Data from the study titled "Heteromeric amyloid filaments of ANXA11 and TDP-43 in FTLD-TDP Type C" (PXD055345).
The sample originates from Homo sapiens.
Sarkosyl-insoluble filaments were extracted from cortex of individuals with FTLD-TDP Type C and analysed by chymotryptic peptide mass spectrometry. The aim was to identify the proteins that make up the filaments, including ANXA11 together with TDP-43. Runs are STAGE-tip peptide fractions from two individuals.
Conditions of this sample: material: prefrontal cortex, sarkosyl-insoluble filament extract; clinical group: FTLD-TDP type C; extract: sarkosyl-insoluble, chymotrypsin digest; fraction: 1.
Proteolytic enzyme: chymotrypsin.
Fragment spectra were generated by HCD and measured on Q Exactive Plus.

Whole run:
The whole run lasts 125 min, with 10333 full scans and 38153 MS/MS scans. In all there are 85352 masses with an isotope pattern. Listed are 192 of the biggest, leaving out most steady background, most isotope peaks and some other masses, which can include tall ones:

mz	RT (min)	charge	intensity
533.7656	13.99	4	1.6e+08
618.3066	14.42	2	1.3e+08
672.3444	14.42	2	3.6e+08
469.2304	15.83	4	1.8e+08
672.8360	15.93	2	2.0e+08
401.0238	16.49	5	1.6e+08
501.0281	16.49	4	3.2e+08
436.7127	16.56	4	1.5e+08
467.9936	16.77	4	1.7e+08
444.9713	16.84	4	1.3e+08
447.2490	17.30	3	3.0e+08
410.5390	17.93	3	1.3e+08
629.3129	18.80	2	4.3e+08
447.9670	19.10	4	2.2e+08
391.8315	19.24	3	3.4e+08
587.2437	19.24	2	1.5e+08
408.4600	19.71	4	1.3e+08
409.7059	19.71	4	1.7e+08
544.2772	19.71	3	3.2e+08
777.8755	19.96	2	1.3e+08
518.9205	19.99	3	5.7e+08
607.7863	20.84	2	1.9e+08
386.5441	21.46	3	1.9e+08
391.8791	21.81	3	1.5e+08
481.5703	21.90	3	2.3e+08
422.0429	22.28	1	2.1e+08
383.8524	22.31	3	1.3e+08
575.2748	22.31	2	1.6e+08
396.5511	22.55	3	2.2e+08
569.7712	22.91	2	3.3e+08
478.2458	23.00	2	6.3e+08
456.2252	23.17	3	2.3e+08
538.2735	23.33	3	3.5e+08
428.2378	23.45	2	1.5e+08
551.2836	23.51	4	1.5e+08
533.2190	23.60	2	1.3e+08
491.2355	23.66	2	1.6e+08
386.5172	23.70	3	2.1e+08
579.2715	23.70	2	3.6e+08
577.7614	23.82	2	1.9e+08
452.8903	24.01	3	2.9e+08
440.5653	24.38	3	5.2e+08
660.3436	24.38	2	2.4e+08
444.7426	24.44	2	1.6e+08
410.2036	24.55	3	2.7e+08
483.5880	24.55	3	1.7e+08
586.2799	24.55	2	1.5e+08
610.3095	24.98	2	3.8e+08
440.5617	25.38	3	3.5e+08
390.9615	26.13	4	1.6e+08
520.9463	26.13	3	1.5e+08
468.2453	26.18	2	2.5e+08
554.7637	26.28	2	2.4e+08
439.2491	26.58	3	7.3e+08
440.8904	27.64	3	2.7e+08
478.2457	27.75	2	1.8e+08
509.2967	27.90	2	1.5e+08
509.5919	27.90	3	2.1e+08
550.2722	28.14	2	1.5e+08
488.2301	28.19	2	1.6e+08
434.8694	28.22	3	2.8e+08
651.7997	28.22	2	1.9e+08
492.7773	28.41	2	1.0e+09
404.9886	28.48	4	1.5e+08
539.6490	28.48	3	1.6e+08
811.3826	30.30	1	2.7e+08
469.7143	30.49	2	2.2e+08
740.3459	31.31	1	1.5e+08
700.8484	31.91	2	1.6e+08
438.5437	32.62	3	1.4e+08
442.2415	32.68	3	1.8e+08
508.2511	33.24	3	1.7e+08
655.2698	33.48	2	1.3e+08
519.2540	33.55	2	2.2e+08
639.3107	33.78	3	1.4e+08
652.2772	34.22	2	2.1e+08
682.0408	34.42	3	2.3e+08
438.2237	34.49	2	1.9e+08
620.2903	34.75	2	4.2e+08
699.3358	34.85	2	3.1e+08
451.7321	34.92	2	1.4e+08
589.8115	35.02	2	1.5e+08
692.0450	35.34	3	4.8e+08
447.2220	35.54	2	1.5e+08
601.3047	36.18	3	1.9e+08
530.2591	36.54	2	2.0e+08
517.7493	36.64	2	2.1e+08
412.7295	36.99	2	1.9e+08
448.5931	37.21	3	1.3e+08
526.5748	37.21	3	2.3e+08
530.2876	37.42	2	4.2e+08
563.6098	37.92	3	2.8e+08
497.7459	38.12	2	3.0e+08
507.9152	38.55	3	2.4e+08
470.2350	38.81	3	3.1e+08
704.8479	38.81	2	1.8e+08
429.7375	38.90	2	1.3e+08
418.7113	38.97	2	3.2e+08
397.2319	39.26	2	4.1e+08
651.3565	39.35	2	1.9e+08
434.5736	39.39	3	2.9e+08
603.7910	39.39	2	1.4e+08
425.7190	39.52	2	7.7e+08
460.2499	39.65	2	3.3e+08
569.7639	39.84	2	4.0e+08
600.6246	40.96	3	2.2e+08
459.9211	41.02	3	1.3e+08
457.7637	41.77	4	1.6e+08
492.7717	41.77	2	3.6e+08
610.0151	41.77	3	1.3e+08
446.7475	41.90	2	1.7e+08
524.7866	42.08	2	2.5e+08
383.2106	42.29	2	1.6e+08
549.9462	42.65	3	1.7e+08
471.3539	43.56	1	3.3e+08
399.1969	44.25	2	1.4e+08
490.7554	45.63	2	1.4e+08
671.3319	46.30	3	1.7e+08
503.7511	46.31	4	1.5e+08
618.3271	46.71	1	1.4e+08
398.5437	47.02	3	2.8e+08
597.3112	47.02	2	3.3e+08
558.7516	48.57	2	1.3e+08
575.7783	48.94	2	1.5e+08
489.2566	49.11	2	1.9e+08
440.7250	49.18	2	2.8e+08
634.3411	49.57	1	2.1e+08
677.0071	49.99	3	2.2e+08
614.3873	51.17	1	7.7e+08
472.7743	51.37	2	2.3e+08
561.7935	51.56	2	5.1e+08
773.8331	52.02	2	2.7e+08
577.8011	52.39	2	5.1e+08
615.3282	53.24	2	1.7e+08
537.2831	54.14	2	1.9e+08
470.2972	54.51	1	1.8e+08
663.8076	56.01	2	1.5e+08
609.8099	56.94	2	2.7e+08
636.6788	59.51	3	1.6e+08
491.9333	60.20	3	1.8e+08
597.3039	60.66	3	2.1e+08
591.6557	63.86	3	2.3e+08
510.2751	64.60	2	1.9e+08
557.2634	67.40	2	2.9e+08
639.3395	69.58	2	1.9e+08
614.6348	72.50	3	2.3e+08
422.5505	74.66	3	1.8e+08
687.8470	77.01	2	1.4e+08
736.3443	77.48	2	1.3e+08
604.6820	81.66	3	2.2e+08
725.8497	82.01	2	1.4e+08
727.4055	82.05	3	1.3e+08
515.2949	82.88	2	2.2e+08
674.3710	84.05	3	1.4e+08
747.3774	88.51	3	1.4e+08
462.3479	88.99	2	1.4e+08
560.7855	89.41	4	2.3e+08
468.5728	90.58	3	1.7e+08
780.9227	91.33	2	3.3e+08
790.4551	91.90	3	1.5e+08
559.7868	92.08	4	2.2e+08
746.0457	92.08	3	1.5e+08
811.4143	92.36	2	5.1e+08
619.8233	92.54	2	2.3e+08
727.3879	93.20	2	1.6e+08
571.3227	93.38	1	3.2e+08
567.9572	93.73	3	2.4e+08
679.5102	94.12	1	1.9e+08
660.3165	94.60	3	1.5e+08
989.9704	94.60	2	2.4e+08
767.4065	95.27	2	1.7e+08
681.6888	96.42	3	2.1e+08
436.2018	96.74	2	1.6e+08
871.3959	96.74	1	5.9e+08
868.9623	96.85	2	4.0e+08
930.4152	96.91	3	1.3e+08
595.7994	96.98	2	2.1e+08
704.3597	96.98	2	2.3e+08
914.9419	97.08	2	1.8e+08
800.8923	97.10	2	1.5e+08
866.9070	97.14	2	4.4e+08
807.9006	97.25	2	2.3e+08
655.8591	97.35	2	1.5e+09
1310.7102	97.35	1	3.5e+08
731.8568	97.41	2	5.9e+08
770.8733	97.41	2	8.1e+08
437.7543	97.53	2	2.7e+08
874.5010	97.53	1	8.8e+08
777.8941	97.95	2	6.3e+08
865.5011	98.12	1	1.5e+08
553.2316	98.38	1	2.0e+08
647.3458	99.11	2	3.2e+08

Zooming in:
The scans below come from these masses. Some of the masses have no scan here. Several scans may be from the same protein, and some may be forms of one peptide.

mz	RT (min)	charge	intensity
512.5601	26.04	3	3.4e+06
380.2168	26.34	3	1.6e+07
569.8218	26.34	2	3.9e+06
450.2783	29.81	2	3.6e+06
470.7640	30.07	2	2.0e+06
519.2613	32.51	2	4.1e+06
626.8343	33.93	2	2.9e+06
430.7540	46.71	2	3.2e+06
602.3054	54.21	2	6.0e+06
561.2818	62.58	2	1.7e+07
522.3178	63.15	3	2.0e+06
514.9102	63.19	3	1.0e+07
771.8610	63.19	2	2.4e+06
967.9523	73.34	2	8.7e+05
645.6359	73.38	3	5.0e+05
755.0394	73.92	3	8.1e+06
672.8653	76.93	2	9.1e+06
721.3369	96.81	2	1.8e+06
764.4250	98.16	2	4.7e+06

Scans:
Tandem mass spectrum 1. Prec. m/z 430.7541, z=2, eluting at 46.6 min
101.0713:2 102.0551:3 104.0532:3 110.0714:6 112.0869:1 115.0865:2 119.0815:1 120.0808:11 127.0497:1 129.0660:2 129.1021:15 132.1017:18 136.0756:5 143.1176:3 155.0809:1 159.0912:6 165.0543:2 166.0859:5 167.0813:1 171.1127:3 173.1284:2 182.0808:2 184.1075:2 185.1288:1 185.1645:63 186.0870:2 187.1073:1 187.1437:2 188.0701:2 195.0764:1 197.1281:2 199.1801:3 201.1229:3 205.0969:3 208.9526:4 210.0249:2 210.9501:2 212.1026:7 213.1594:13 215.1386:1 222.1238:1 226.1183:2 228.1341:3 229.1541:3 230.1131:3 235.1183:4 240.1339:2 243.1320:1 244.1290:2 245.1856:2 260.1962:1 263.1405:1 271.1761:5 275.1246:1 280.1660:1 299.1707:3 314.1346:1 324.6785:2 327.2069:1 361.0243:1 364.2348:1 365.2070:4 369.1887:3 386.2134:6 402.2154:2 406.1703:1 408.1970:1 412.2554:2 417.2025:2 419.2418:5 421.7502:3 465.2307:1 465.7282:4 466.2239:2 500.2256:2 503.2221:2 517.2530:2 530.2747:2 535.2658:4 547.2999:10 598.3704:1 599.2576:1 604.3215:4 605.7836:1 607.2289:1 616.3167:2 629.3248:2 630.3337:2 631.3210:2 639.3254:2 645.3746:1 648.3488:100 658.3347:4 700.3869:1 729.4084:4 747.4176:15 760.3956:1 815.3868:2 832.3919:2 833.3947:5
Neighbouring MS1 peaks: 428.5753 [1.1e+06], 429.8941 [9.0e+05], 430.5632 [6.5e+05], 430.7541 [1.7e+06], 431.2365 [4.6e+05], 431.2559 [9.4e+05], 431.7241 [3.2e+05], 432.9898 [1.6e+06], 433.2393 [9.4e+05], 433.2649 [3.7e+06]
First choice: LVTQRML, 99%
From: NAD(P) transhydrogenase, mitochondrial (NNT, Q13423)
Identified fragments: 648.3488 = y5; 185.1645 = a2; 132.1017 = y1; 747.4176 = y6; 213.1594 = b2; 547.2999 = y4; 212.1026 = int TQ-H2O; 386.2134 = int TQR; 419.2418 = y3; 729.4084 = b6; 365.2070 = b6++; 421.7502 = p-H2O++; 201.1229 = int VT; 230.1131 = int TQ; 104.0532 = M immonium; 324.6785 = y5++; 402.2154 = y3-NH3; 530.2747 = y4-NH3; 517.2530 = int TQRM; 630.3337 = y5-H2O; 173.1284 = int VT-CO; 101.0713 = Q immonium; 631.3210 = y5-NH3; 263.1405 = y2; 112.0869 = R-NH3 immonium; 598.3704 = b5

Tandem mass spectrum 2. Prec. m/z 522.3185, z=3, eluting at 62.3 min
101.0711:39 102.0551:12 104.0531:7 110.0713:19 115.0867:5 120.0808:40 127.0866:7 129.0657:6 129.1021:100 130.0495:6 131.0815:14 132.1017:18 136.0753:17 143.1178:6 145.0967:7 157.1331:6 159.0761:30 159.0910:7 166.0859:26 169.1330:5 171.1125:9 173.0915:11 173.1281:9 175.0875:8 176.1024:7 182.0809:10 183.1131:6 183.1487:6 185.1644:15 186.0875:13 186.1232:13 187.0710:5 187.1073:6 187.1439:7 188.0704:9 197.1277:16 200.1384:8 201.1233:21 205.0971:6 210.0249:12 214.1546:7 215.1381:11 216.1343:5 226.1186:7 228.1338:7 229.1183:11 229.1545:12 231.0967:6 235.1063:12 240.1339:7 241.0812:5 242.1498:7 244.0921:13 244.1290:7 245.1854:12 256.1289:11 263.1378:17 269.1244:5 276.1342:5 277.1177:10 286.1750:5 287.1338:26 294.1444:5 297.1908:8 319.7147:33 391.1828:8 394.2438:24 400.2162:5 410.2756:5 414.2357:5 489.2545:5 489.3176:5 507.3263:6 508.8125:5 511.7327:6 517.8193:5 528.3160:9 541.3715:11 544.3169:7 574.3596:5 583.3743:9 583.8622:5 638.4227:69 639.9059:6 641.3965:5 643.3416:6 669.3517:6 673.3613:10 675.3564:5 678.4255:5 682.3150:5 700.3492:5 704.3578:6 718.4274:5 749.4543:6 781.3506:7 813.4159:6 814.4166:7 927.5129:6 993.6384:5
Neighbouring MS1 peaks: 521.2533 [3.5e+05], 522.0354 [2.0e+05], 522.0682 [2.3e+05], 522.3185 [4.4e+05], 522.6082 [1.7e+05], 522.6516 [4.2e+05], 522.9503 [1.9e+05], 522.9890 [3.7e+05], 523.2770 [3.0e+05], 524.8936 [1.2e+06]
First choice: TGQITAAGKVPPAKIL, 99%
From: NAD(P) transhydrogenase, mitochondrial (NNT, Q13423)
Identified fragments: 638.4227 = y6; 101.0711 = Q immonium; 319.7147 = y6++; 159.0761 = b2; 287.1338 = b3; 394.2438 = int PPAK; 132.1017 = y1; 131.0815 = a2; 245.1854 = y2; 541.3715 = y5; 583.3743 = y12++; 297.1908 = int PAK; 187.1439 = y3++; 226.1186 = int TAA-H2O; 244.1290 = int TAA; 507.3263 = int PPAKI; 927.5129 = b10; 643.3416 = b7; 639.9059 = y13++; 269.1244 = b3-H2O; 400.2162 = b4; 574.3596 = y12-H2O++; 286.1750 = int ITA; 410.2756 = int PAKI; 700.3492 = b8; 414.2357 = int QITA; 993.6384 = y10

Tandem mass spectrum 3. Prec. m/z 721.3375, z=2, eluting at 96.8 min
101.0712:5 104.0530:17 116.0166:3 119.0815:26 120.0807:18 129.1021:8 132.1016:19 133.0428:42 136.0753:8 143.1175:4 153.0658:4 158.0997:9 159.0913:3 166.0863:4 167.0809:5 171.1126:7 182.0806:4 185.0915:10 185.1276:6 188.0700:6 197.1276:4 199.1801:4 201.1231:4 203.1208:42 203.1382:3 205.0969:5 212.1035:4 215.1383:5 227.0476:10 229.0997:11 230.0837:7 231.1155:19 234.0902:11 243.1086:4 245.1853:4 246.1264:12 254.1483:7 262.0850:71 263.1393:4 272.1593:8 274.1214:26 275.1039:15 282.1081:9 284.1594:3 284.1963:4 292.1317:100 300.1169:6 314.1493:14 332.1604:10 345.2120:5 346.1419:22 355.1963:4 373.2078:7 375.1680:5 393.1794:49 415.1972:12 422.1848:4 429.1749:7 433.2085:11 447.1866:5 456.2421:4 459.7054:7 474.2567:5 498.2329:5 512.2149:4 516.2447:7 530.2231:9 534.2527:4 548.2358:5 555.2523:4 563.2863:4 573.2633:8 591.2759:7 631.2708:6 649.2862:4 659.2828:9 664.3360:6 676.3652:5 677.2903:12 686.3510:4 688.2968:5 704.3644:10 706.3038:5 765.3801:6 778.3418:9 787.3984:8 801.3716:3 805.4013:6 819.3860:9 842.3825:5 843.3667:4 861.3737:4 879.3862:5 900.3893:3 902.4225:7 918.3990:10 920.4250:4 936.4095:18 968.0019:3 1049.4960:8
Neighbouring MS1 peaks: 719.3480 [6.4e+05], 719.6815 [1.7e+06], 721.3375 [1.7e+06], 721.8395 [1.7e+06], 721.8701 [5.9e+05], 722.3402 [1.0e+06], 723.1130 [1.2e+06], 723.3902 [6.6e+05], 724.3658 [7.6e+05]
First choice: MVDPSFTTGITC[Carbamidomethyl]L, 99%
From: NAD(P) transhydrogenase, mitochondrial (NNT, Q13423)
Identified fragments: 292.1317 = y2; 393.1794 = y3; 133.0428 = C(cam) immonium; 203.1208 = a2; 274.1214 = y2-H2O; 346.1419 = b3; 231.1155 = b2; 132.1016 = y1; 120.0807 = F immonium; 936.4095 = b9; 104.0530 = M immonium; 314.1493 = int PSF-H2O; 677.2903 = b6; 433.2085 = int PSFT; 918.3990 = b9-H2O; 332.1604 = int PSF; 778.3418 = b7; 659.2828 = b6-H2O; 530.2231 = b5; 282.1081 = int DPS-H2O; 1049.4960 = b10; 272.1593 = int TGI; 591.2759 = int PSFTTG; 373.2078 = int TTGI; 254.1483 = int TGI-H2O; 664.3360 = y6; 765.3801 = y7; 300.1169 = int DPS; 879.3862 = b8; 375.1680 = y3-H2O; 447.1866 = int DPSF; 534.2527 = int PSFTT; 861.3737 = b8-H2O; 512.2149 = b5-H2O; 563.2863 = y5

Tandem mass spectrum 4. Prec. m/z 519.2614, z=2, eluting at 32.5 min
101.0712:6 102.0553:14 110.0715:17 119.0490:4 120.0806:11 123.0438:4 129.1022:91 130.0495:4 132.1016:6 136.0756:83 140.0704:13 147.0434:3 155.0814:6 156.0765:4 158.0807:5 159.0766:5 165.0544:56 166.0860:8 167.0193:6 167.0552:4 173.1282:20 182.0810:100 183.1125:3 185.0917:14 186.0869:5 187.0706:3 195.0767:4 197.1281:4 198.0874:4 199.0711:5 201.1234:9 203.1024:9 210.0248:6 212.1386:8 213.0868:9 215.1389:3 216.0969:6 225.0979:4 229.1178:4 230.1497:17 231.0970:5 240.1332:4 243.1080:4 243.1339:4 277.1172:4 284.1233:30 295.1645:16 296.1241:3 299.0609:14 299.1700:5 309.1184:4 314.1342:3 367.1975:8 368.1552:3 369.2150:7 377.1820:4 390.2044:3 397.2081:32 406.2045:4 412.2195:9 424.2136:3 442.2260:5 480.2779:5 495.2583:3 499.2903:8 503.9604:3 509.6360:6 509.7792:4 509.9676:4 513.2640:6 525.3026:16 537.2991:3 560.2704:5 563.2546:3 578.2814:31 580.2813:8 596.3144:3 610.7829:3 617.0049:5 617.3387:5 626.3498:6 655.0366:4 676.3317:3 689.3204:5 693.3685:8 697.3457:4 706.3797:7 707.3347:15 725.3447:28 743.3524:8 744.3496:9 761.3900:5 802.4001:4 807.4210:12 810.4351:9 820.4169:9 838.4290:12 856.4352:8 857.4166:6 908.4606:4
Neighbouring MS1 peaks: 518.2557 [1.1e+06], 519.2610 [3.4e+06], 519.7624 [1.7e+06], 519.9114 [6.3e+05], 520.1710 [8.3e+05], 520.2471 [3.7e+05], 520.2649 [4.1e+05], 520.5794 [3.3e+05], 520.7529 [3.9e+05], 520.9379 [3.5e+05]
First choice: ETTKPGELY, 99%
From: NAD(P) transhydrogenase, mitochondrial (NNT, Q13423)
Identified fragments: 182.0810 = y1; 136.0756 = Y immonium; 397.2081 = int PGEL; 578.2814 = y5; 284.1233 = int PGE; 725.3447 = b7-H2O; 295.1645 = y2; 102.0553 = a1; 807.4210 = y7; 838.4290 = b8-H2O; 203.1024 = a2; 412.2195 = int KPGE; 213.0868 = b2-H2O; 743.3524 = b7; 856.4352 = b8; 706.3797 = y6; 560.2704 = y5-H2O; 231.0970 = b2; 442.2260 = b4-H2O; 908.4606 = y8; 406.2045 = y3-H2O; 424.2136 = y3; 596.3144 = b6-H2O; 314.1342 = b3-H2O

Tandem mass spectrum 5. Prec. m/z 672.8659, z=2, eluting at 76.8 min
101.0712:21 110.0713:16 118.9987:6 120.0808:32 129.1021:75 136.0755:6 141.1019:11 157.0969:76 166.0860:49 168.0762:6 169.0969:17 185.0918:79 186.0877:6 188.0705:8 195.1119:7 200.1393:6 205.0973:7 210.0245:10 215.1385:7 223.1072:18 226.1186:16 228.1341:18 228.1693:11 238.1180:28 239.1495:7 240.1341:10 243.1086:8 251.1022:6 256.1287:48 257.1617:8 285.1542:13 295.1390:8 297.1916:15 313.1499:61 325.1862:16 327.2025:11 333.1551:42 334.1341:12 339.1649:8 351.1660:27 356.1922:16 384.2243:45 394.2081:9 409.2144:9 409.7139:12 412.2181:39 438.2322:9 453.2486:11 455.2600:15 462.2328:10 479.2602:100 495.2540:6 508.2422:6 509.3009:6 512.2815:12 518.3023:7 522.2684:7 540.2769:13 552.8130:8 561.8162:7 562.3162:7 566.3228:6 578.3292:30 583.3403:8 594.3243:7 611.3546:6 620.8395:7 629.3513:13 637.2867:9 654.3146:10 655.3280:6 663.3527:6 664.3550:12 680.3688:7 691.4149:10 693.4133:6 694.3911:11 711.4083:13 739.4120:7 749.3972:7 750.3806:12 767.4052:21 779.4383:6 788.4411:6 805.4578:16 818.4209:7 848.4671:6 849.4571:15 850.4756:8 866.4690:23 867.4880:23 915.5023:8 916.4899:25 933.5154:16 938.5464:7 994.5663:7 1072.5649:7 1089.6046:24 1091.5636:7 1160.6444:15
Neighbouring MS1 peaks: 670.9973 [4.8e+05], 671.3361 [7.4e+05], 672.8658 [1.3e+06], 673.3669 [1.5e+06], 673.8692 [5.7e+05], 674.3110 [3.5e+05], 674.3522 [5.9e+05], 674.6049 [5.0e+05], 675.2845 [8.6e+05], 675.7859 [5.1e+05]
First choice: SPAGVQNLVKQGF, 99%
From: NAD(P) transhydrogenase, mitochondrial (NNT, Q13423)
Identified fragments: 479.2602 = y4; 185.0918 = b2; 157.0969 = a2; 313.1499 = b4; 166.0860 = y1; 256.1287 = b3; 384.2243 = a5; 333.1551 = y3-H2O; 412.2181 = b5; 120.0808 = F immonium; 578.3292 = y5; 238.1180 = b3-H2O; 351.1660 = y3; 916.4899 = y8-NH3; 1089.6046 = y10; 866.4690 = b9; 101.0712 = Q immonium; 767.4052 = b8; 228.1341 = a3; 223.1072 = y2; 169.0969 = int PA; 805.4578 = y7; 356.1922 = int QNL; 933.5154 = y8; 325.1862 = int PAGV; 226.1186 = int PAG; 455.2600 = int VQNL; 1160.6444 = y11; 629.3513 = y12++; 540.2769 = b6; 285.1542 = a4; 750.3806 = b8-NH3; 512.2815 = a6; 664.3550 = p-NH3++; 141.1019 = int PA-CO; 327.2025 = int NLV; 228.1693 = int VK; 453.2486 = int PAGVQ; 462.2328 = y4-NH3; 654.3146 = b7; 691.4149 = y6; 394.2081 = b5-H2O; 637.2867 = b7-NH3; 257.1617 = int KQ; 243.1086 = int QN; 552.8130 = b11-H2O++; 295.1390 = b4-H2O; 994.5663 = b10; 739.4120 = a8; 562.3162 = b11++ iso1; 620.8395 = y12-NH3++; 205.0973 = y2-H2O; 561.8162 = b11++; 522.2684 = b6-H2O; 749.3972 = b8-H2O; 186.0877 = int QG; 848.4671 = b9-H2O

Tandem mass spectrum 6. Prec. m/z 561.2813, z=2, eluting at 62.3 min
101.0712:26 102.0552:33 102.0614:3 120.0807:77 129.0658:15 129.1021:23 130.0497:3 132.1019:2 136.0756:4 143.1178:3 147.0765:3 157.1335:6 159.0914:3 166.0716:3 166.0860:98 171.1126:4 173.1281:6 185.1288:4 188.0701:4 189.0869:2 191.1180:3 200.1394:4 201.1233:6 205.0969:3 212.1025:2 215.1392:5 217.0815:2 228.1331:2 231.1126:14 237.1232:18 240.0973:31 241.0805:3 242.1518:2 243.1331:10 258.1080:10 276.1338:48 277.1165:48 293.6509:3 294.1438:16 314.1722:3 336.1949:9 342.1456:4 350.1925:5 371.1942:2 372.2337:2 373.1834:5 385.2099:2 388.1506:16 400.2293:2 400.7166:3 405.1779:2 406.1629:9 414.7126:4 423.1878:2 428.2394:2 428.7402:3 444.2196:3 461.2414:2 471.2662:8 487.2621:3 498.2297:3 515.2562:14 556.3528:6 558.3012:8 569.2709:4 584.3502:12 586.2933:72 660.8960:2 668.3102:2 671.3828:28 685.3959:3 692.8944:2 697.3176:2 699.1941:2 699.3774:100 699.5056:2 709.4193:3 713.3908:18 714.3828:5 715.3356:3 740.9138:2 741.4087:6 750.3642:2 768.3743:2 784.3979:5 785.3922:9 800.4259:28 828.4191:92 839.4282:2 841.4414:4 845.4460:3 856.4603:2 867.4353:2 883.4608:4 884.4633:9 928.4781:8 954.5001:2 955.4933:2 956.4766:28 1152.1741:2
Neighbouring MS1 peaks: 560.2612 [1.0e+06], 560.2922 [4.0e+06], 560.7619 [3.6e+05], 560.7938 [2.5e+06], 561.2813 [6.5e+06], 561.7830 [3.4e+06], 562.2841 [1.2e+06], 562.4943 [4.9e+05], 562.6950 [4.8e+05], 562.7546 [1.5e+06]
First choice: DTRAAALEQF, 99%
From: NAD(P) transhydrogenase, mitochondrial (NNT, Q13423)
Identified fragments: 699.3774 = b7; 166.0860 = y1; 828.4191 = b8; 120.0807 = F immonium; 586.2933 = b6; 276.1338 = y2-H2O; 277.1165 = y2-NH3; 102.0552 = E immonium; 240.0973 = int EQ-H2O; 956.4766 = b9; 671.3828 = a7; 800.4259 = a8; 101.0712 = Q immonium; 294.1438 = y2; 515.2562 = b5; 243.1331 = int LE; 258.1080 = int EQ; 406.1629 = y3-NH3; 928.4781 = a9; 558.3012 = a6; 157.1335 = int AL-CO; 373.1834 = b3; 350.1925 = b7++; 215.1392 = int LE-CO; 414.7126 = b8++; 569.2709 = b6-NH3; 185.1288 = int AL; 293.6509 = b6++; 498.2297 = b5-NH3; 487.2621 = a5; 444.2196 = b4; 314.1722 = int ALE; 400.2293 = int TRAA; 371.1942 = int LEQ; 385.2099 = int AALE; 189.0869 = a2; 217.0815 = b2; 423.1878 = y3; 405.1779 = y3-H2O

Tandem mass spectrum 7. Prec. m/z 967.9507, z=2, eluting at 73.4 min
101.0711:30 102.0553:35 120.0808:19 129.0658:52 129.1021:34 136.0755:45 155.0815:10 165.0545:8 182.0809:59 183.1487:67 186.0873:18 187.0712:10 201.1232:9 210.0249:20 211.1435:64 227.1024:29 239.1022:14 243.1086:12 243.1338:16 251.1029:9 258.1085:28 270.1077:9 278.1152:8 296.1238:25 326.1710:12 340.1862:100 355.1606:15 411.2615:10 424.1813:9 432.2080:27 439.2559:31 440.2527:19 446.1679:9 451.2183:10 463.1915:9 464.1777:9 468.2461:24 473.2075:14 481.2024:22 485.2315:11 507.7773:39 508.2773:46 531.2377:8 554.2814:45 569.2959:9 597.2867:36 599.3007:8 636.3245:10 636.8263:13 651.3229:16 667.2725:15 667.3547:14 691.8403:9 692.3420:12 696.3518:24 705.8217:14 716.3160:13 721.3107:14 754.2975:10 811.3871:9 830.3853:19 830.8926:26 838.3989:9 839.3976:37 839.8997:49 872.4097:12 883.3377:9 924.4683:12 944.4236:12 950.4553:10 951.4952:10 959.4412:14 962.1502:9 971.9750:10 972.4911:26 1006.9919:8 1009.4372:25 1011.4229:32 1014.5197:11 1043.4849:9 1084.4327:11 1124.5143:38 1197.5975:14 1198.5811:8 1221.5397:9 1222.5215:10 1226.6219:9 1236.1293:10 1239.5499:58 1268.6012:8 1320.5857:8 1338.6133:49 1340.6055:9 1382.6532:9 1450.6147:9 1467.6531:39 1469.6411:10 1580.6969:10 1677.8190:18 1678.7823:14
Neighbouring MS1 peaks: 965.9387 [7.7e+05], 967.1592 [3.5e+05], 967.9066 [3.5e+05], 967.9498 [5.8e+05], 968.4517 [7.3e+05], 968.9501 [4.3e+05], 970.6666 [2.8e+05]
First choice: GAEPLEVDLKESGEGQGGY, 99%
From: NAD(P) transhydrogenase, mitochondrial (NNT, Q13423)
Identified fragments: 340.1862 = int EPL; 183.1487 = int PL-CO; 211.1435 = int PL; 182.0809 = y1; 1239.5499 = y12; 129.0658 = b2; 839.8997 = b17-H2O++; 1338.6133 = y13; 136.0755 = Y immonium; 554.2814 = int PLEVD; 1467.6531 = y14; 1124.5143 = y11; 839.3976 = y16++; 597.2867 = b6; 102.0553 = E immonium; 1011.4229 = y10; 439.2559 = int PLEV; 101.0711 = a2; 227.1024 = int EP; 258.1085 = b3; 830.8926 = y16-NH3++; 296.1238 = y3; 696.3518 = b7; 468.2461 = b5; 481.2024 = y5; 830.3853 = y16-H2O++; 440.2527 = a5; 186.0873 = int GQ; 1677.8190 = y16; 243.1338 = int LE; 355.1606 = b4; 667.2725 = y7; 959.4412 = p-NH3++; 239.1022 = y2; 1678.7823 = b17-H2O; 243.1086 = int GQG; 924.4683 = b9; 754.2975 = y8; 187.0712 = int GE; 1222.5215 = y12-NH3; 883.3377 = y9; 569.2959 = a6; 464.1777 = y5-NH3; 811.3871 = b8; 1450.6147 = y14-NH3; 424.1813 = y4; 1221.5397 = y12-H2O; 1320.5857 = y13-H2O; 278.1152 = y3-H2O

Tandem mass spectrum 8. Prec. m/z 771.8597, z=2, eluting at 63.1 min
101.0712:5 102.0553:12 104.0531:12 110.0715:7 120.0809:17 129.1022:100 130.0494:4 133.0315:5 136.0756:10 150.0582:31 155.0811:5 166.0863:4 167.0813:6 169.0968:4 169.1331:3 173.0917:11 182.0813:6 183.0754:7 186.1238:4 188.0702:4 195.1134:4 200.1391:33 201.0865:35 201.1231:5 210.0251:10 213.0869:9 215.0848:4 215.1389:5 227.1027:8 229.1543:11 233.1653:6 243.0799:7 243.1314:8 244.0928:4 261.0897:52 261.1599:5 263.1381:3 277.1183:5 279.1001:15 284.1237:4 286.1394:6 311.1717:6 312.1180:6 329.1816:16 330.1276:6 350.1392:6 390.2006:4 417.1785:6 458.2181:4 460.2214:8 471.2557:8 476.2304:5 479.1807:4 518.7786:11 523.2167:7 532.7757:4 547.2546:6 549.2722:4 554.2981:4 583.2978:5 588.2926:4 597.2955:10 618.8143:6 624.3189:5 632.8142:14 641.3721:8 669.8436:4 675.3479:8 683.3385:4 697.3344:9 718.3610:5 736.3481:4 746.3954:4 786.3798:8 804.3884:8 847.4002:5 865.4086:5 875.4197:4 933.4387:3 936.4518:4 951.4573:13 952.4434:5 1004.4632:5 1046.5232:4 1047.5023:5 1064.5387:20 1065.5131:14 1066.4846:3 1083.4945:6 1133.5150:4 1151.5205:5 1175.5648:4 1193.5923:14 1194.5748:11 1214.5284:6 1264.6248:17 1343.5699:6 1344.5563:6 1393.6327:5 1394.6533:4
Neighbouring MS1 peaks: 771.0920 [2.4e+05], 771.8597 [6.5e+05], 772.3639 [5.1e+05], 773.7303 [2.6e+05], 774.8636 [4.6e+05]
First choice: AKEMSKEFIEAEM, 99%
From: NAD(P) transhydrogenase, mitochondrial (NNT, Q13423)
Identified fragments: 261.0897 = y2-H2O; 201.0865 = int EA; 200.1391 = b2; 150.0582 = y1; 1064.5387 = b9; 1264.6248 = b11; 120.0809 = F immonium; 329.1816 = b3; 279.1001 = y2; 1193.5923 = b10; 632.8142 = b11++; 951.4573 = b8; 102.0553 = E immonium; 104.0531 = M immonium; 173.0917 = int EA-CO; 597.2955 = b10++; 697.3344 = b12++; 243.1314 = int IE; 804.3884 = b7; 460.2214 = b4; 786.3798 = b7-H2O; 675.3479 = b6; 183.0754 = int EA-H2O; 311.1717 = b3-H2O; 330.1276 = int EAE; 1343.5699 = y11; 312.1180 = int EAE-H2O; 1214.5284 = y10; 233.1653 = int FI-CO; 547.2546 = b5; 1083.4945 = y9; 350.1392 = y3; 215.1389 = int IE-CO; 476.2304 = b8++; 277.1183 = int EF; 1047.5023 = b9-NH3; 261.1599 = int FI; 479.1807 = y4; 736.3481 = y12++; 390.2006 = int EFI; 1046.5232 = b9-H2O; 532.7757 = b9++; 588.2926 = b10-H2O++; 1175.5648 = b10-H2O; 1066.4846 = y9-NH3; 933.4387 = b8-H2O

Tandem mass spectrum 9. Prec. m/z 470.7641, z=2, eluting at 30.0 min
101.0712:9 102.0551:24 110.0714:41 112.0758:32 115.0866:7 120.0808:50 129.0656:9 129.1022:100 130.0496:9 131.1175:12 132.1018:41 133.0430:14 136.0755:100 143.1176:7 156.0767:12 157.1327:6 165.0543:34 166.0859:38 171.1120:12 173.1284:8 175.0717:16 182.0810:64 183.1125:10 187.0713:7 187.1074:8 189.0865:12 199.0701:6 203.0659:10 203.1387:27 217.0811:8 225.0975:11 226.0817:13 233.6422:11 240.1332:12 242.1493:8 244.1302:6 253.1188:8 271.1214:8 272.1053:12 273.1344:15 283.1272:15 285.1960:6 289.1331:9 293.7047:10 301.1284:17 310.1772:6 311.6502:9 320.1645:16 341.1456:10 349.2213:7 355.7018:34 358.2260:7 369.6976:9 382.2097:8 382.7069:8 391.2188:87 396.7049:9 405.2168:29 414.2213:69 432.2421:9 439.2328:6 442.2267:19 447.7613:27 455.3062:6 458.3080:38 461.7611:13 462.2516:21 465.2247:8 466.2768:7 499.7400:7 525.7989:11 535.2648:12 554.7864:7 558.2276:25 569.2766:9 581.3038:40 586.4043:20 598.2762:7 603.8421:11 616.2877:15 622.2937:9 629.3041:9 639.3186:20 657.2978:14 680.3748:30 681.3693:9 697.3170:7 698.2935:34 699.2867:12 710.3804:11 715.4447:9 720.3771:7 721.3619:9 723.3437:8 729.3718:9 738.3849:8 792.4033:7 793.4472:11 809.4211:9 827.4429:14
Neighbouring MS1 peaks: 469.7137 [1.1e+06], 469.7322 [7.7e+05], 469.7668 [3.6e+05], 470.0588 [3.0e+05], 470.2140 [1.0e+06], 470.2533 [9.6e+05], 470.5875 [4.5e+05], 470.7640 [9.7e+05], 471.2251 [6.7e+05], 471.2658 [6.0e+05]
First choice: [Gln->pyro-Glu]-QNEKRVAL, 95%
From: NAD(P) transhydrogenase, mitochondrial (NNT, Q13423)
Identified fragments: 132.1018 = y1; 458.3080 = y4; 405.2168 = b7++; 203.1387 = y2; 102.0551 = E immonium; 462.2516 = p-NH3++; 639.3186 = b5; 586.4043 = y5; 320.1645 = b5++; 226.0817 = b2; 461.7611 = p-H2O++; 293.7047 = y5++; 622.2937 = b5-NH3; 809.4211 = b7; 369.6976 = b6++; 721.3619 = b6-NH3; 311.6502 = b5-NH3++; 715.4447 = y6; 101.0712 = Q immonium; 396.7049 = b7-NH3++; 738.3849 = b6; 720.3771 = b6-H2O; 358.2260 = y6++; 792.4033 = b7-NH3; 349.2213 = y6-H2O++

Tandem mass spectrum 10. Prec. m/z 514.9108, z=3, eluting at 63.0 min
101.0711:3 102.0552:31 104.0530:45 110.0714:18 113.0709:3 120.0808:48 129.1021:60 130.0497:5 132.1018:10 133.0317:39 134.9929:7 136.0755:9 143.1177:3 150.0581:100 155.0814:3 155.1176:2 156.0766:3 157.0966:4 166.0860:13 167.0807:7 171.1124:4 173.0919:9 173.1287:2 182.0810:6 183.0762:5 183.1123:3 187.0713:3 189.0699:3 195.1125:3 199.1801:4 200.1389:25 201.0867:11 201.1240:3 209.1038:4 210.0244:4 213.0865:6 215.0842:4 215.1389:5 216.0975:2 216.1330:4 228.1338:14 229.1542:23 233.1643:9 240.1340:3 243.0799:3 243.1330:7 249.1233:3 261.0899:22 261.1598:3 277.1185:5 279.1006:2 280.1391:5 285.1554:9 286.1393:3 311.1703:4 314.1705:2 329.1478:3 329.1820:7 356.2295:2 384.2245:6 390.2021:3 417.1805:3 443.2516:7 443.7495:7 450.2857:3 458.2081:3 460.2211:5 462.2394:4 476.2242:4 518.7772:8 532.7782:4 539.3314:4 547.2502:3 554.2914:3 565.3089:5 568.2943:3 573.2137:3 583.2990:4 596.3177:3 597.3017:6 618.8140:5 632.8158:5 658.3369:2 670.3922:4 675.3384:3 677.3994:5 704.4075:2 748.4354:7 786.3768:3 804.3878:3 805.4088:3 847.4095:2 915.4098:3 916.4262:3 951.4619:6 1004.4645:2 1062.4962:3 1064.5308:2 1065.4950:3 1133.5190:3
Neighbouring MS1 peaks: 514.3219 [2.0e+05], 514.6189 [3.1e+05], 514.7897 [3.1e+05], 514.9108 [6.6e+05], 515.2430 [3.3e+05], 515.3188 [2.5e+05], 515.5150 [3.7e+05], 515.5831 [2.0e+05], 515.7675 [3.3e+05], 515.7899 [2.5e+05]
The same neutral mass as scan 8, in a different charge state and at about the same time. Recurring here: scan 8's b7, b8, b9, b9++, b10++, b11++, y1 and y2.
First choice: AKEMSKEFIEAEM, 99%
From: NAD(P) transhydrogenase, mitochondrial (NNT, Q13423)
Identified fragments: 150.0581 = y1; 120.0808 = F immonium; 104.0530 = M immonium; 102.0552 = E immonium; 200.1389 = b2; 261.0899 = y2-H2O; 329.1820 = b3; 597.3017 = b10++; 951.4619 = b8; 632.8158 = b11++; 460.2211 = b4; 311.1703 = b3-H2O; 532.7782 = b9++; 390.2021 = int EFI; 547.2502 = b5; 804.3878 = b7; 1065.4950 = y9-H2O; 675.3384 = b6; 786.3768 = b7-H2O; 183.1123 = b2-NH3; 279.1006 = y2; 1064.5308 = b9; 314.1705 = int IEA

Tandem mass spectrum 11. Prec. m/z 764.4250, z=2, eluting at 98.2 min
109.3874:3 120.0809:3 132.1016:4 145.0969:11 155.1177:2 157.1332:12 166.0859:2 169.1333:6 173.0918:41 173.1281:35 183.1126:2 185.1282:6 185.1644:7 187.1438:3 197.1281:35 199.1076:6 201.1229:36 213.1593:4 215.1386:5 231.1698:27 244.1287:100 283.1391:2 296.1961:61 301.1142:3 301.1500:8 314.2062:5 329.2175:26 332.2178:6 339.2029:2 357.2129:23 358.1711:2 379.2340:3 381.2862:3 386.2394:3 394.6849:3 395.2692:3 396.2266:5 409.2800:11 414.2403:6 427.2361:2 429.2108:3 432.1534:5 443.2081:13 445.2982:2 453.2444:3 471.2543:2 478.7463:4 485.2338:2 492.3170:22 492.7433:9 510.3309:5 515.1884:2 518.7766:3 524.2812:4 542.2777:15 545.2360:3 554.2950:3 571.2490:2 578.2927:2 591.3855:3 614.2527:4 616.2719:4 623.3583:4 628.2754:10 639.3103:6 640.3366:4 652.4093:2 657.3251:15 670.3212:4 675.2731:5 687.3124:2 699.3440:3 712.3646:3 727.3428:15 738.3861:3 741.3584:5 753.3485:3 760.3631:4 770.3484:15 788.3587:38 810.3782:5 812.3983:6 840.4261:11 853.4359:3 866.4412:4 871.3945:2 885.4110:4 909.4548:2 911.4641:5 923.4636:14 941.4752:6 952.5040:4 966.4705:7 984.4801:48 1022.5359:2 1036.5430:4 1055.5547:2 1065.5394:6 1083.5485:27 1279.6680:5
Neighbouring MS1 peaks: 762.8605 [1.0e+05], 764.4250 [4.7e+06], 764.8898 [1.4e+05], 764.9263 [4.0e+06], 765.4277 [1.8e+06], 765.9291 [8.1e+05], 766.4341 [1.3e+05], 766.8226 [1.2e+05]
First choice: TAAIGGADMPVVITVL, 99%
From: NAD(P) transhydrogenase, mitochondrial (NNT, Q13423)
Identified fragments: 244.1287 = b3; 296.1961 = int PVV; 984.4801 = b11; 173.0918 = b2; 788.3587 = b9; 201.1229 = int TV; 173.1281 = int TV-CO; 197.1281 = int PV; 1083.5485 = b12; 231.1698 = y2; 329.2175 = a4; 357.2129 = b4; 770.3484 = b9-H2O; 657.3251 = b8; 157.1332 = int AI-CO; 145.0969 = a2; 409.2800 = int PVVI; 966.4705 = b11-H2O; 185.1282 = int AI; 639.3103 = b8-H2O; 1065.5394 = b12-H2O; 169.1333 = int PV-CO; 332.2178 = y3; 215.1386 = int IT; 510.3309 = int PVVIT; 1279.6680 = b14-H2O; 314.2062 = y3-H2O; 396.2266 = b5-H2O; 885.4110 = b10; 213.1593 = y2-H2O; 132.1016 = y1; 524.2812 = b7-H2O; 760.3631 = a9; 187.1438 = int IT-CO; 453.2444 = b6-H2O; 301.1142 = int GGAD; 427.2361 = int MPVV; 339.2029 = b4-H2O; 1055.5547 = a12; 471.2543 = b6; 183.1126 = int TV-H2O; 445.2982 = y4

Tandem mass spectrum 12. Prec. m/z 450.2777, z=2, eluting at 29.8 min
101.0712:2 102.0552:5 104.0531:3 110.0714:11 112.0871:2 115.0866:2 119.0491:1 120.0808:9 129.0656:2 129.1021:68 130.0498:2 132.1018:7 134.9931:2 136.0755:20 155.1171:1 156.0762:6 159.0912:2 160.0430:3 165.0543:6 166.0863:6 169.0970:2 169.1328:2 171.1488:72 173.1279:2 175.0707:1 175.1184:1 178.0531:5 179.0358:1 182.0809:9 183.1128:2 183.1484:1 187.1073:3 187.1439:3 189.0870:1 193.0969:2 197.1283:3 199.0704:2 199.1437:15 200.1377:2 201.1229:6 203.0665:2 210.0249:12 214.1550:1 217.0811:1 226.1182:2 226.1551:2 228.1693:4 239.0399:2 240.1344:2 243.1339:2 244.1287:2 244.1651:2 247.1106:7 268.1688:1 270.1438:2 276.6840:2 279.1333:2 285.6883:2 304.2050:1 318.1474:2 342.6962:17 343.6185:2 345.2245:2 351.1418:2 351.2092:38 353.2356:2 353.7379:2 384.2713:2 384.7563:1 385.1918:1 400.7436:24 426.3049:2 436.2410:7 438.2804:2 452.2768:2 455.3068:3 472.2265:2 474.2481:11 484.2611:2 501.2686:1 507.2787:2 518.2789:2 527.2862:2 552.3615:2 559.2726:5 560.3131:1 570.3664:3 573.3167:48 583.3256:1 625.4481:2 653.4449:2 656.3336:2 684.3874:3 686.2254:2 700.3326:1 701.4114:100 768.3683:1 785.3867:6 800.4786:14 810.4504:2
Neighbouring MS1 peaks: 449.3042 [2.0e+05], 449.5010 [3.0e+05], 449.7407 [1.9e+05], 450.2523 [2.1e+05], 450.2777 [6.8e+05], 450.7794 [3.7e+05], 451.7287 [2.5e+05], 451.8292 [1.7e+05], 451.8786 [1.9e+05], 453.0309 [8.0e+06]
First choice: VVKVRAPM, 99%
From: NAD(P) transhydrogenase, mitochondrial (NNT, Q13423)
Identified fragments: 701.4114 = y6; 171.1488 = a2; 573.3167 = y5; 351.2092 = y6++; 400.7436 = y7++; 342.6962 = y6-NH3++; 199.1437 = b2; 800.4786 = y7; 474.2481 = y4; 247.1106 = y2; 228.1693 = int VK; 684.3874 = y6-NH3; 104.0531 = M immonium; 455.3068 = int KVRA; 384.2713 = int KVR; 169.0970 = int AP; 653.4449 = b6; 112.0871 = R-NH3 immonium; 426.3049 = b4; 318.1474 = y3; 625.4481 = a6

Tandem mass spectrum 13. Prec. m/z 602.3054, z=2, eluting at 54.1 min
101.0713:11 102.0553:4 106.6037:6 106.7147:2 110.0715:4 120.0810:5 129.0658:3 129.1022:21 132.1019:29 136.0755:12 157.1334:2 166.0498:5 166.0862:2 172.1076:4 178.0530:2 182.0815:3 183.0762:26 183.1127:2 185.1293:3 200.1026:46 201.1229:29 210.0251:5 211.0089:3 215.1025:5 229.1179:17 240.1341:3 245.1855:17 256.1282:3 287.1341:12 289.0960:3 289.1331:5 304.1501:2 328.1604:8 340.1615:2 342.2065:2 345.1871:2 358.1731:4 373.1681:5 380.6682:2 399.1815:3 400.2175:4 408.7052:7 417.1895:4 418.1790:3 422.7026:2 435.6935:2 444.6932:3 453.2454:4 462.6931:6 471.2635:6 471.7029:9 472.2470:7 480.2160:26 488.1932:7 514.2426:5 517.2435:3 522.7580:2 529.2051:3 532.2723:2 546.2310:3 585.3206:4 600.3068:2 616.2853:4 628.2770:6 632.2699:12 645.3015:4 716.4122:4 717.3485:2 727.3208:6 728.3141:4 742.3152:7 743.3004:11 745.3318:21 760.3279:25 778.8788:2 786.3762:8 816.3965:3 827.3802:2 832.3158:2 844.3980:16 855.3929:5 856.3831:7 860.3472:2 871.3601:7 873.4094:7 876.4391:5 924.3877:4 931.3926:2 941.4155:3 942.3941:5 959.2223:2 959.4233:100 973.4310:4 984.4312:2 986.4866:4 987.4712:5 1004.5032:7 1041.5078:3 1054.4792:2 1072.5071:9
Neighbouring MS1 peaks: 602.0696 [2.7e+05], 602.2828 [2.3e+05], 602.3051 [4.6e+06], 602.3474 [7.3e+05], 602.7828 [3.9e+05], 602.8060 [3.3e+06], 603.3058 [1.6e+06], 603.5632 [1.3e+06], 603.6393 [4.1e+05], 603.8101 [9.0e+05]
First choice: AQQC[Carbamidomethyl]KEVDIL, 99%
From: NAD(P) transhydrogenase, mitochondrial (NNT, Q13423)
Identified fragments: 959.4233 = b8; 200.1026 = b2; 201.1229 = int EV-CO; 132.1019 = y1; 183.0762 = b2-NH3; 480.2160 = b8++; 745.3318 = b6; 229.1179 = int EV; 245.1855 = y2; 844.3980 = b7; 101.0713 = Q immonium; 471.7029 = b8-NH3++; 1072.5071 = b9; 328.1604 = b3; 1004.5032 = y8; 488.1932 = b4; 727.3208 = b6-H2O; 289.1331 = int C[Carbamidomethyl]K; 942.3941 = b8-NH3; 215.1025 = int VD; 373.1681 = b6++; 876.4391 = y7; 987.4712 = y8-NH3; 102.0553 = E immonium; 417.1895 = int QC[Carbamidomethyl]K; 172.1076 = a2; 986.4866 = y8-H2O; 616.2853 = b5; 716.4122 = y6; 941.4155 = b8-H2O; 289.0960 = int QC[Carbamidomethyl]; 816.3965 = a7; 517.2435 = int C[Carbamidomethyl]KEV; 546.2310 = int QC[Carbamidomethyl]KE; 422.7026 = b7++

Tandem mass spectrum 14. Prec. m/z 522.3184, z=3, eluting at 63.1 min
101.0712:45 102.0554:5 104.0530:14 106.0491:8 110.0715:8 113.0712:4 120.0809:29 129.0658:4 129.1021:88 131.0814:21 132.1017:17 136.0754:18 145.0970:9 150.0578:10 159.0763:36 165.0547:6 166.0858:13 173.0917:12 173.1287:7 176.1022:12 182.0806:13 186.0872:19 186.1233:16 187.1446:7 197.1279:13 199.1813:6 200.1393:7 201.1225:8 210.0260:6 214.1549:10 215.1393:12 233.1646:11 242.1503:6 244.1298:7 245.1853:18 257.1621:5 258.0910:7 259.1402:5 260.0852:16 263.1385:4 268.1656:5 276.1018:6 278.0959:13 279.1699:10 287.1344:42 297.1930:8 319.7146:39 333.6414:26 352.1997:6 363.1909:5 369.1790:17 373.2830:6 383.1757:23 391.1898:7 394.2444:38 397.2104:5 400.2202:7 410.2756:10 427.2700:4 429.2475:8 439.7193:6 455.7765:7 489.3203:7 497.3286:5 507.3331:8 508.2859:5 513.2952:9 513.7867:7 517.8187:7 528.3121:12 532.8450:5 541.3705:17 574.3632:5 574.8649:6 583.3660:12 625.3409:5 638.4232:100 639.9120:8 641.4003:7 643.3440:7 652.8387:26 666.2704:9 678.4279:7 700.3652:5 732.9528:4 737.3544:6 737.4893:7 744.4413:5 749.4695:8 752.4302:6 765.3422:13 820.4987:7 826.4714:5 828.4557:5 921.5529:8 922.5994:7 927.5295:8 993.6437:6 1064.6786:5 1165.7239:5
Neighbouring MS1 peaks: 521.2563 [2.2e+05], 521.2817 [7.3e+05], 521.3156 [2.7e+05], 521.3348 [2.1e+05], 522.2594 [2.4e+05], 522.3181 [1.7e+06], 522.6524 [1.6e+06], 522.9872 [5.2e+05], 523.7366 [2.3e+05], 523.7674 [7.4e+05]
Same precursor as scan 2. The peaks in common include that scan's y2, y3++, y5, y6, y6++, y10, y12++ and y13++.
First choice: TGQITAAGKVPPAKIL, 99%
From: NAD(P) transhydrogenase, mitochondrial (NNT, Q13423)
Identified fragments: 638.4232 = y6; 101.0712 = Q immonium; 287.1344 = b3; 319.7146 = y6++; 394.2444 = int PPAK; 159.0763 = b2; 131.0814 = a2; 245.1853 = y2; 541.3705 = y5; 132.1017 = y1; 583.3660 = y12++; 410.2756 = int PAKI; 927.5295 = b10; 297.1930 = int PAK; 639.9120 = y13++; 187.1446 = y3++; 643.3440 = b7; 737.4893 = y7; 244.1298 = int TAA; 400.2202 = b4; 922.5994 = y9; 574.8649 = y12-NH3++; 373.2830 = y3; 993.6437 = y10; 257.1621 = int AGK; 259.1402 = a3; 574.3632 = y12-H2O++; 700.3652 = b8; 532.8450 = y11++; 497.3286 = y10++; 1064.6786 = y11; 1165.7239 = y12; 828.4557 = b9; 625.3409 = b7-H2O

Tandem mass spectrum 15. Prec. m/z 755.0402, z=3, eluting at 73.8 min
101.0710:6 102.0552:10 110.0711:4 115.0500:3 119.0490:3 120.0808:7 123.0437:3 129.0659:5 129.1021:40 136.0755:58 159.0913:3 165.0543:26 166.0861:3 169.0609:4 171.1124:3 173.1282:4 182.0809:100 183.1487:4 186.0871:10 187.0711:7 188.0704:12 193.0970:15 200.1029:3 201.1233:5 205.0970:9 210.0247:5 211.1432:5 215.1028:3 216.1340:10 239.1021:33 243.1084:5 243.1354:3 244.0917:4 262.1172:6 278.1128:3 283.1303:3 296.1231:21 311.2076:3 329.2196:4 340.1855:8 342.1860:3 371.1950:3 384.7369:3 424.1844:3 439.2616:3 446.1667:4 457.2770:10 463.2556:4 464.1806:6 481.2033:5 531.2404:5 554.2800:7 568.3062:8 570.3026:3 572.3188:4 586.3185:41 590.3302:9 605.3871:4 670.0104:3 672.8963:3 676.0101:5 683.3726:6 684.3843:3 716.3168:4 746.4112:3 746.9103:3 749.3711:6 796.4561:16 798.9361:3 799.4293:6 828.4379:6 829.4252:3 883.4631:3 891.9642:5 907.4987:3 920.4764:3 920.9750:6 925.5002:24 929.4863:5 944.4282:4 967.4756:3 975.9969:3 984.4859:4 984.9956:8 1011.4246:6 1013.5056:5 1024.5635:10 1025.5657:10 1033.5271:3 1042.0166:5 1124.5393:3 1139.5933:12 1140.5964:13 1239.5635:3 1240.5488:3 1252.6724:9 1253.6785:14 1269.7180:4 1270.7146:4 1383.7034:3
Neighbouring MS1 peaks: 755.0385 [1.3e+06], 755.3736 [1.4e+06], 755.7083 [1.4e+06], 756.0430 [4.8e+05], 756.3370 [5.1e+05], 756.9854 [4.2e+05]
Against scan 7, this peptide measures about 328.21 Da heavier. Shared peaks include scan 7's y1, y2, y3, y4, y5, y10, y11 and y12. Shifted by that mass: that scan's b2 to 457.2770 (b5 here), b3 to 586.3185 (b6 here), b4 to 683.3726 (b7 here), b5 to 796.4561 (b8 here), b6 to 925.5002 (b9 here).
First choice: KSLGAEPLEVDLKESGEGQGGY, 99%
From: NAD(P) transhydrogenase, mitochondrial (NNT, Q13423)
Identified fragments: 182.0809 = y1; 136.0755 = Y immonium; 586.3185 = b6; 239.1021 = y2; 925.5002 = b9; 296.1231 = y3; 796.4561 = b8; 1140.5964 = b11 iso1; 1139.5933 = b11; 186.0871 = int GQ; 457.2770 = b5; 216.1340 = b2; 1025.5657 = b10 iso1; 102.0552 = E immonium; 1024.5635 = b10; 1252.6724 = b12; 568.3062 = b6-H2O; 340.1855 = int EPL; 984.9956 = b19++ iso1; 187.0711 = int GE; 554.2800 = int PLEVD; 749.3711 = p-NH3+++; 464.1806 = y5-NH3; 920.9750 = b18++ iso1; 101.0710 = Q immonium; 683.3726 = b7; 1011.4246 = y10; 201.1233 = int SL; 243.1084 = int GQG; 129.0659 = int GA; 481.2033 = y5; 891.9642 = b17++; 211.1432 = int PL; 183.1487 = int PL-CO; 463.2556 = b9++; 244.0917 = int GEG; 169.0609 = int GE-H2O; 173.1282 = int SL-CO; 329.2196 = b3; 984.4859 = b19++; 439.2616 = b5-H2O; 975.9969 = b19-NH3++; 746.9103 = b14-NH3++; 920.4764 = b18++; 243.1354 = int LE; 570.3026 = b11++; 342.1860 = b7++; 278.1128 = y3-H2O; 746.4112 = b14-H2O++; 1239.5635 = y12; 907.4987 = b9-H2O; 371.1950 = int LGAE; 171.1124 = int LG; 311.2076 = b3-H2O; 1124.5393 = y11; 424.1844 = y4; 883.4631 = b17-NH3++; 115.0500 = int GG; 215.1028 = int VD; 798.9361 = b15++

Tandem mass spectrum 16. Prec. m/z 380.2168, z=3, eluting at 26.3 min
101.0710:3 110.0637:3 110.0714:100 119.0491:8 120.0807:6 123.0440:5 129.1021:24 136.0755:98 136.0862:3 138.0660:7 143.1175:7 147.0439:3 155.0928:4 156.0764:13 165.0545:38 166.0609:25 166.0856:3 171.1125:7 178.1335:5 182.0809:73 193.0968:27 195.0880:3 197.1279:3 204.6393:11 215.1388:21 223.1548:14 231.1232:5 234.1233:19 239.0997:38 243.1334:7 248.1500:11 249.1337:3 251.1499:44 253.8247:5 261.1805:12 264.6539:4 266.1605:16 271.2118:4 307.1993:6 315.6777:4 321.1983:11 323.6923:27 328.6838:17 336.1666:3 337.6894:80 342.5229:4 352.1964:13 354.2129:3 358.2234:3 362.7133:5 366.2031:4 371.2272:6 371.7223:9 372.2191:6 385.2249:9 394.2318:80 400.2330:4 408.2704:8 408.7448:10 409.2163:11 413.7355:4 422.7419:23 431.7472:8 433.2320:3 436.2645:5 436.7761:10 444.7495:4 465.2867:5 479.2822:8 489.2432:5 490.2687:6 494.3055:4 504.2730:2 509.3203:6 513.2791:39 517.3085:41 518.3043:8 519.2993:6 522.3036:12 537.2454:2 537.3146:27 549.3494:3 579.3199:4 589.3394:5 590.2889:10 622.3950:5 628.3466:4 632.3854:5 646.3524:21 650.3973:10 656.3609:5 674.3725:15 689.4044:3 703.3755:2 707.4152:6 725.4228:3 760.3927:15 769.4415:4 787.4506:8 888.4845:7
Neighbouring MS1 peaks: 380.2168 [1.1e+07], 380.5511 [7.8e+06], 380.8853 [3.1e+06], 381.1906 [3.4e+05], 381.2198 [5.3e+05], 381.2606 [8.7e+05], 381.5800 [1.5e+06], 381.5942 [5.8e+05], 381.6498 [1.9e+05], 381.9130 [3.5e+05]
First choice: IHKGITHIGY, 99%
From: NAD(P) transhydrogenase, mitochondrial (NNT, Q13423)
Identified fragments: 110.0714 = H immonium; 136.0755 = Y immonium; 394.2318 = b7++; 182.0809 = y1; 251.1499 = b2; 513.2791 = y9++; 239.0997 = y2; 215.1388 = int IT; 266.1605 = int HK; 760.3927 = y7; 223.1548 = a2; 352.1964 = y6++; 409.2163 = int GITH; 590.2889 = y5; 650.3973 = b6; 385.2249 = b7-H2O++; 479.2822 = b9++; 408.2704 = a4; 787.4506 = b7; 888.4845 = y8; 171.1125 = int GI; 143.1175 = int GI-CO; 632.3854 = b6-H2O; 489.2432 = y4; 436.2645 = b4; 769.4415 = b7-H2O; 444.7495 = y8++; 342.5229 = y9+++; 197.1279 = int IT-H2O; 549.3494 = b5; 703.3755 = y6; 504.2730 = y9-H2O++

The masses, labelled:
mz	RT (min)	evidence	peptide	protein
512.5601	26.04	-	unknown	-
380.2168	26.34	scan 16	IHKGITHIGY	NNT
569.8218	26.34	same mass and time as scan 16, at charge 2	IHKGITHIGY	NNT
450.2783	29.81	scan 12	VVKVRAPM	NNT
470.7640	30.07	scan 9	[Gln->pyro-Glu]-QNEKRVAL	NNT
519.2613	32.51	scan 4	ETTKPGELY	NNT
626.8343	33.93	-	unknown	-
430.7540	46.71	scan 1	LVTQRML	NNT
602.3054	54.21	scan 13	AQQC[Carbamidomethyl]KEVDIL	NNT
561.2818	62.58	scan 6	DTRAAALEQF	NNT
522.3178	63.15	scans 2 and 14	TGQITAAGKVPPAKIL	NNT
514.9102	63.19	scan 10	AKEMSKEFIEAEM	NNT
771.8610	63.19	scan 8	AKEMSKEFIEAEM	NNT
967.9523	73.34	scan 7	GAEPLEVDLKESGEGQGGY	NNT
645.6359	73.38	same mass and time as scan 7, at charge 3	GAEPLEVDLKESGEGQGGY	NNT
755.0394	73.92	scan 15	KSLGAEPLEVDLKESGEGQGGY	NNT
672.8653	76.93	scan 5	SPAGVQNLVKQGF	NNT
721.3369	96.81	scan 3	MVDPSFTTGITC[Carbamidomethyl]L	NNT
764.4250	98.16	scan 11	TAAIGGADMPVVITVL	NNT

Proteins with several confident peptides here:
- Scans 1, 2, 3, 4, 5, 6, 7, 8, 9, 10, 11, 12, 13, 14, 15 and 16: 14 peptides of NAD(P) transhydrogenase, mitochondrial (NNT, Q13423). These scans cover residues 67-87, 125-132, 216-231, 257-301, 305-314, 355-373, 576-582, 796-808 and 823-838 of its 1086 residues.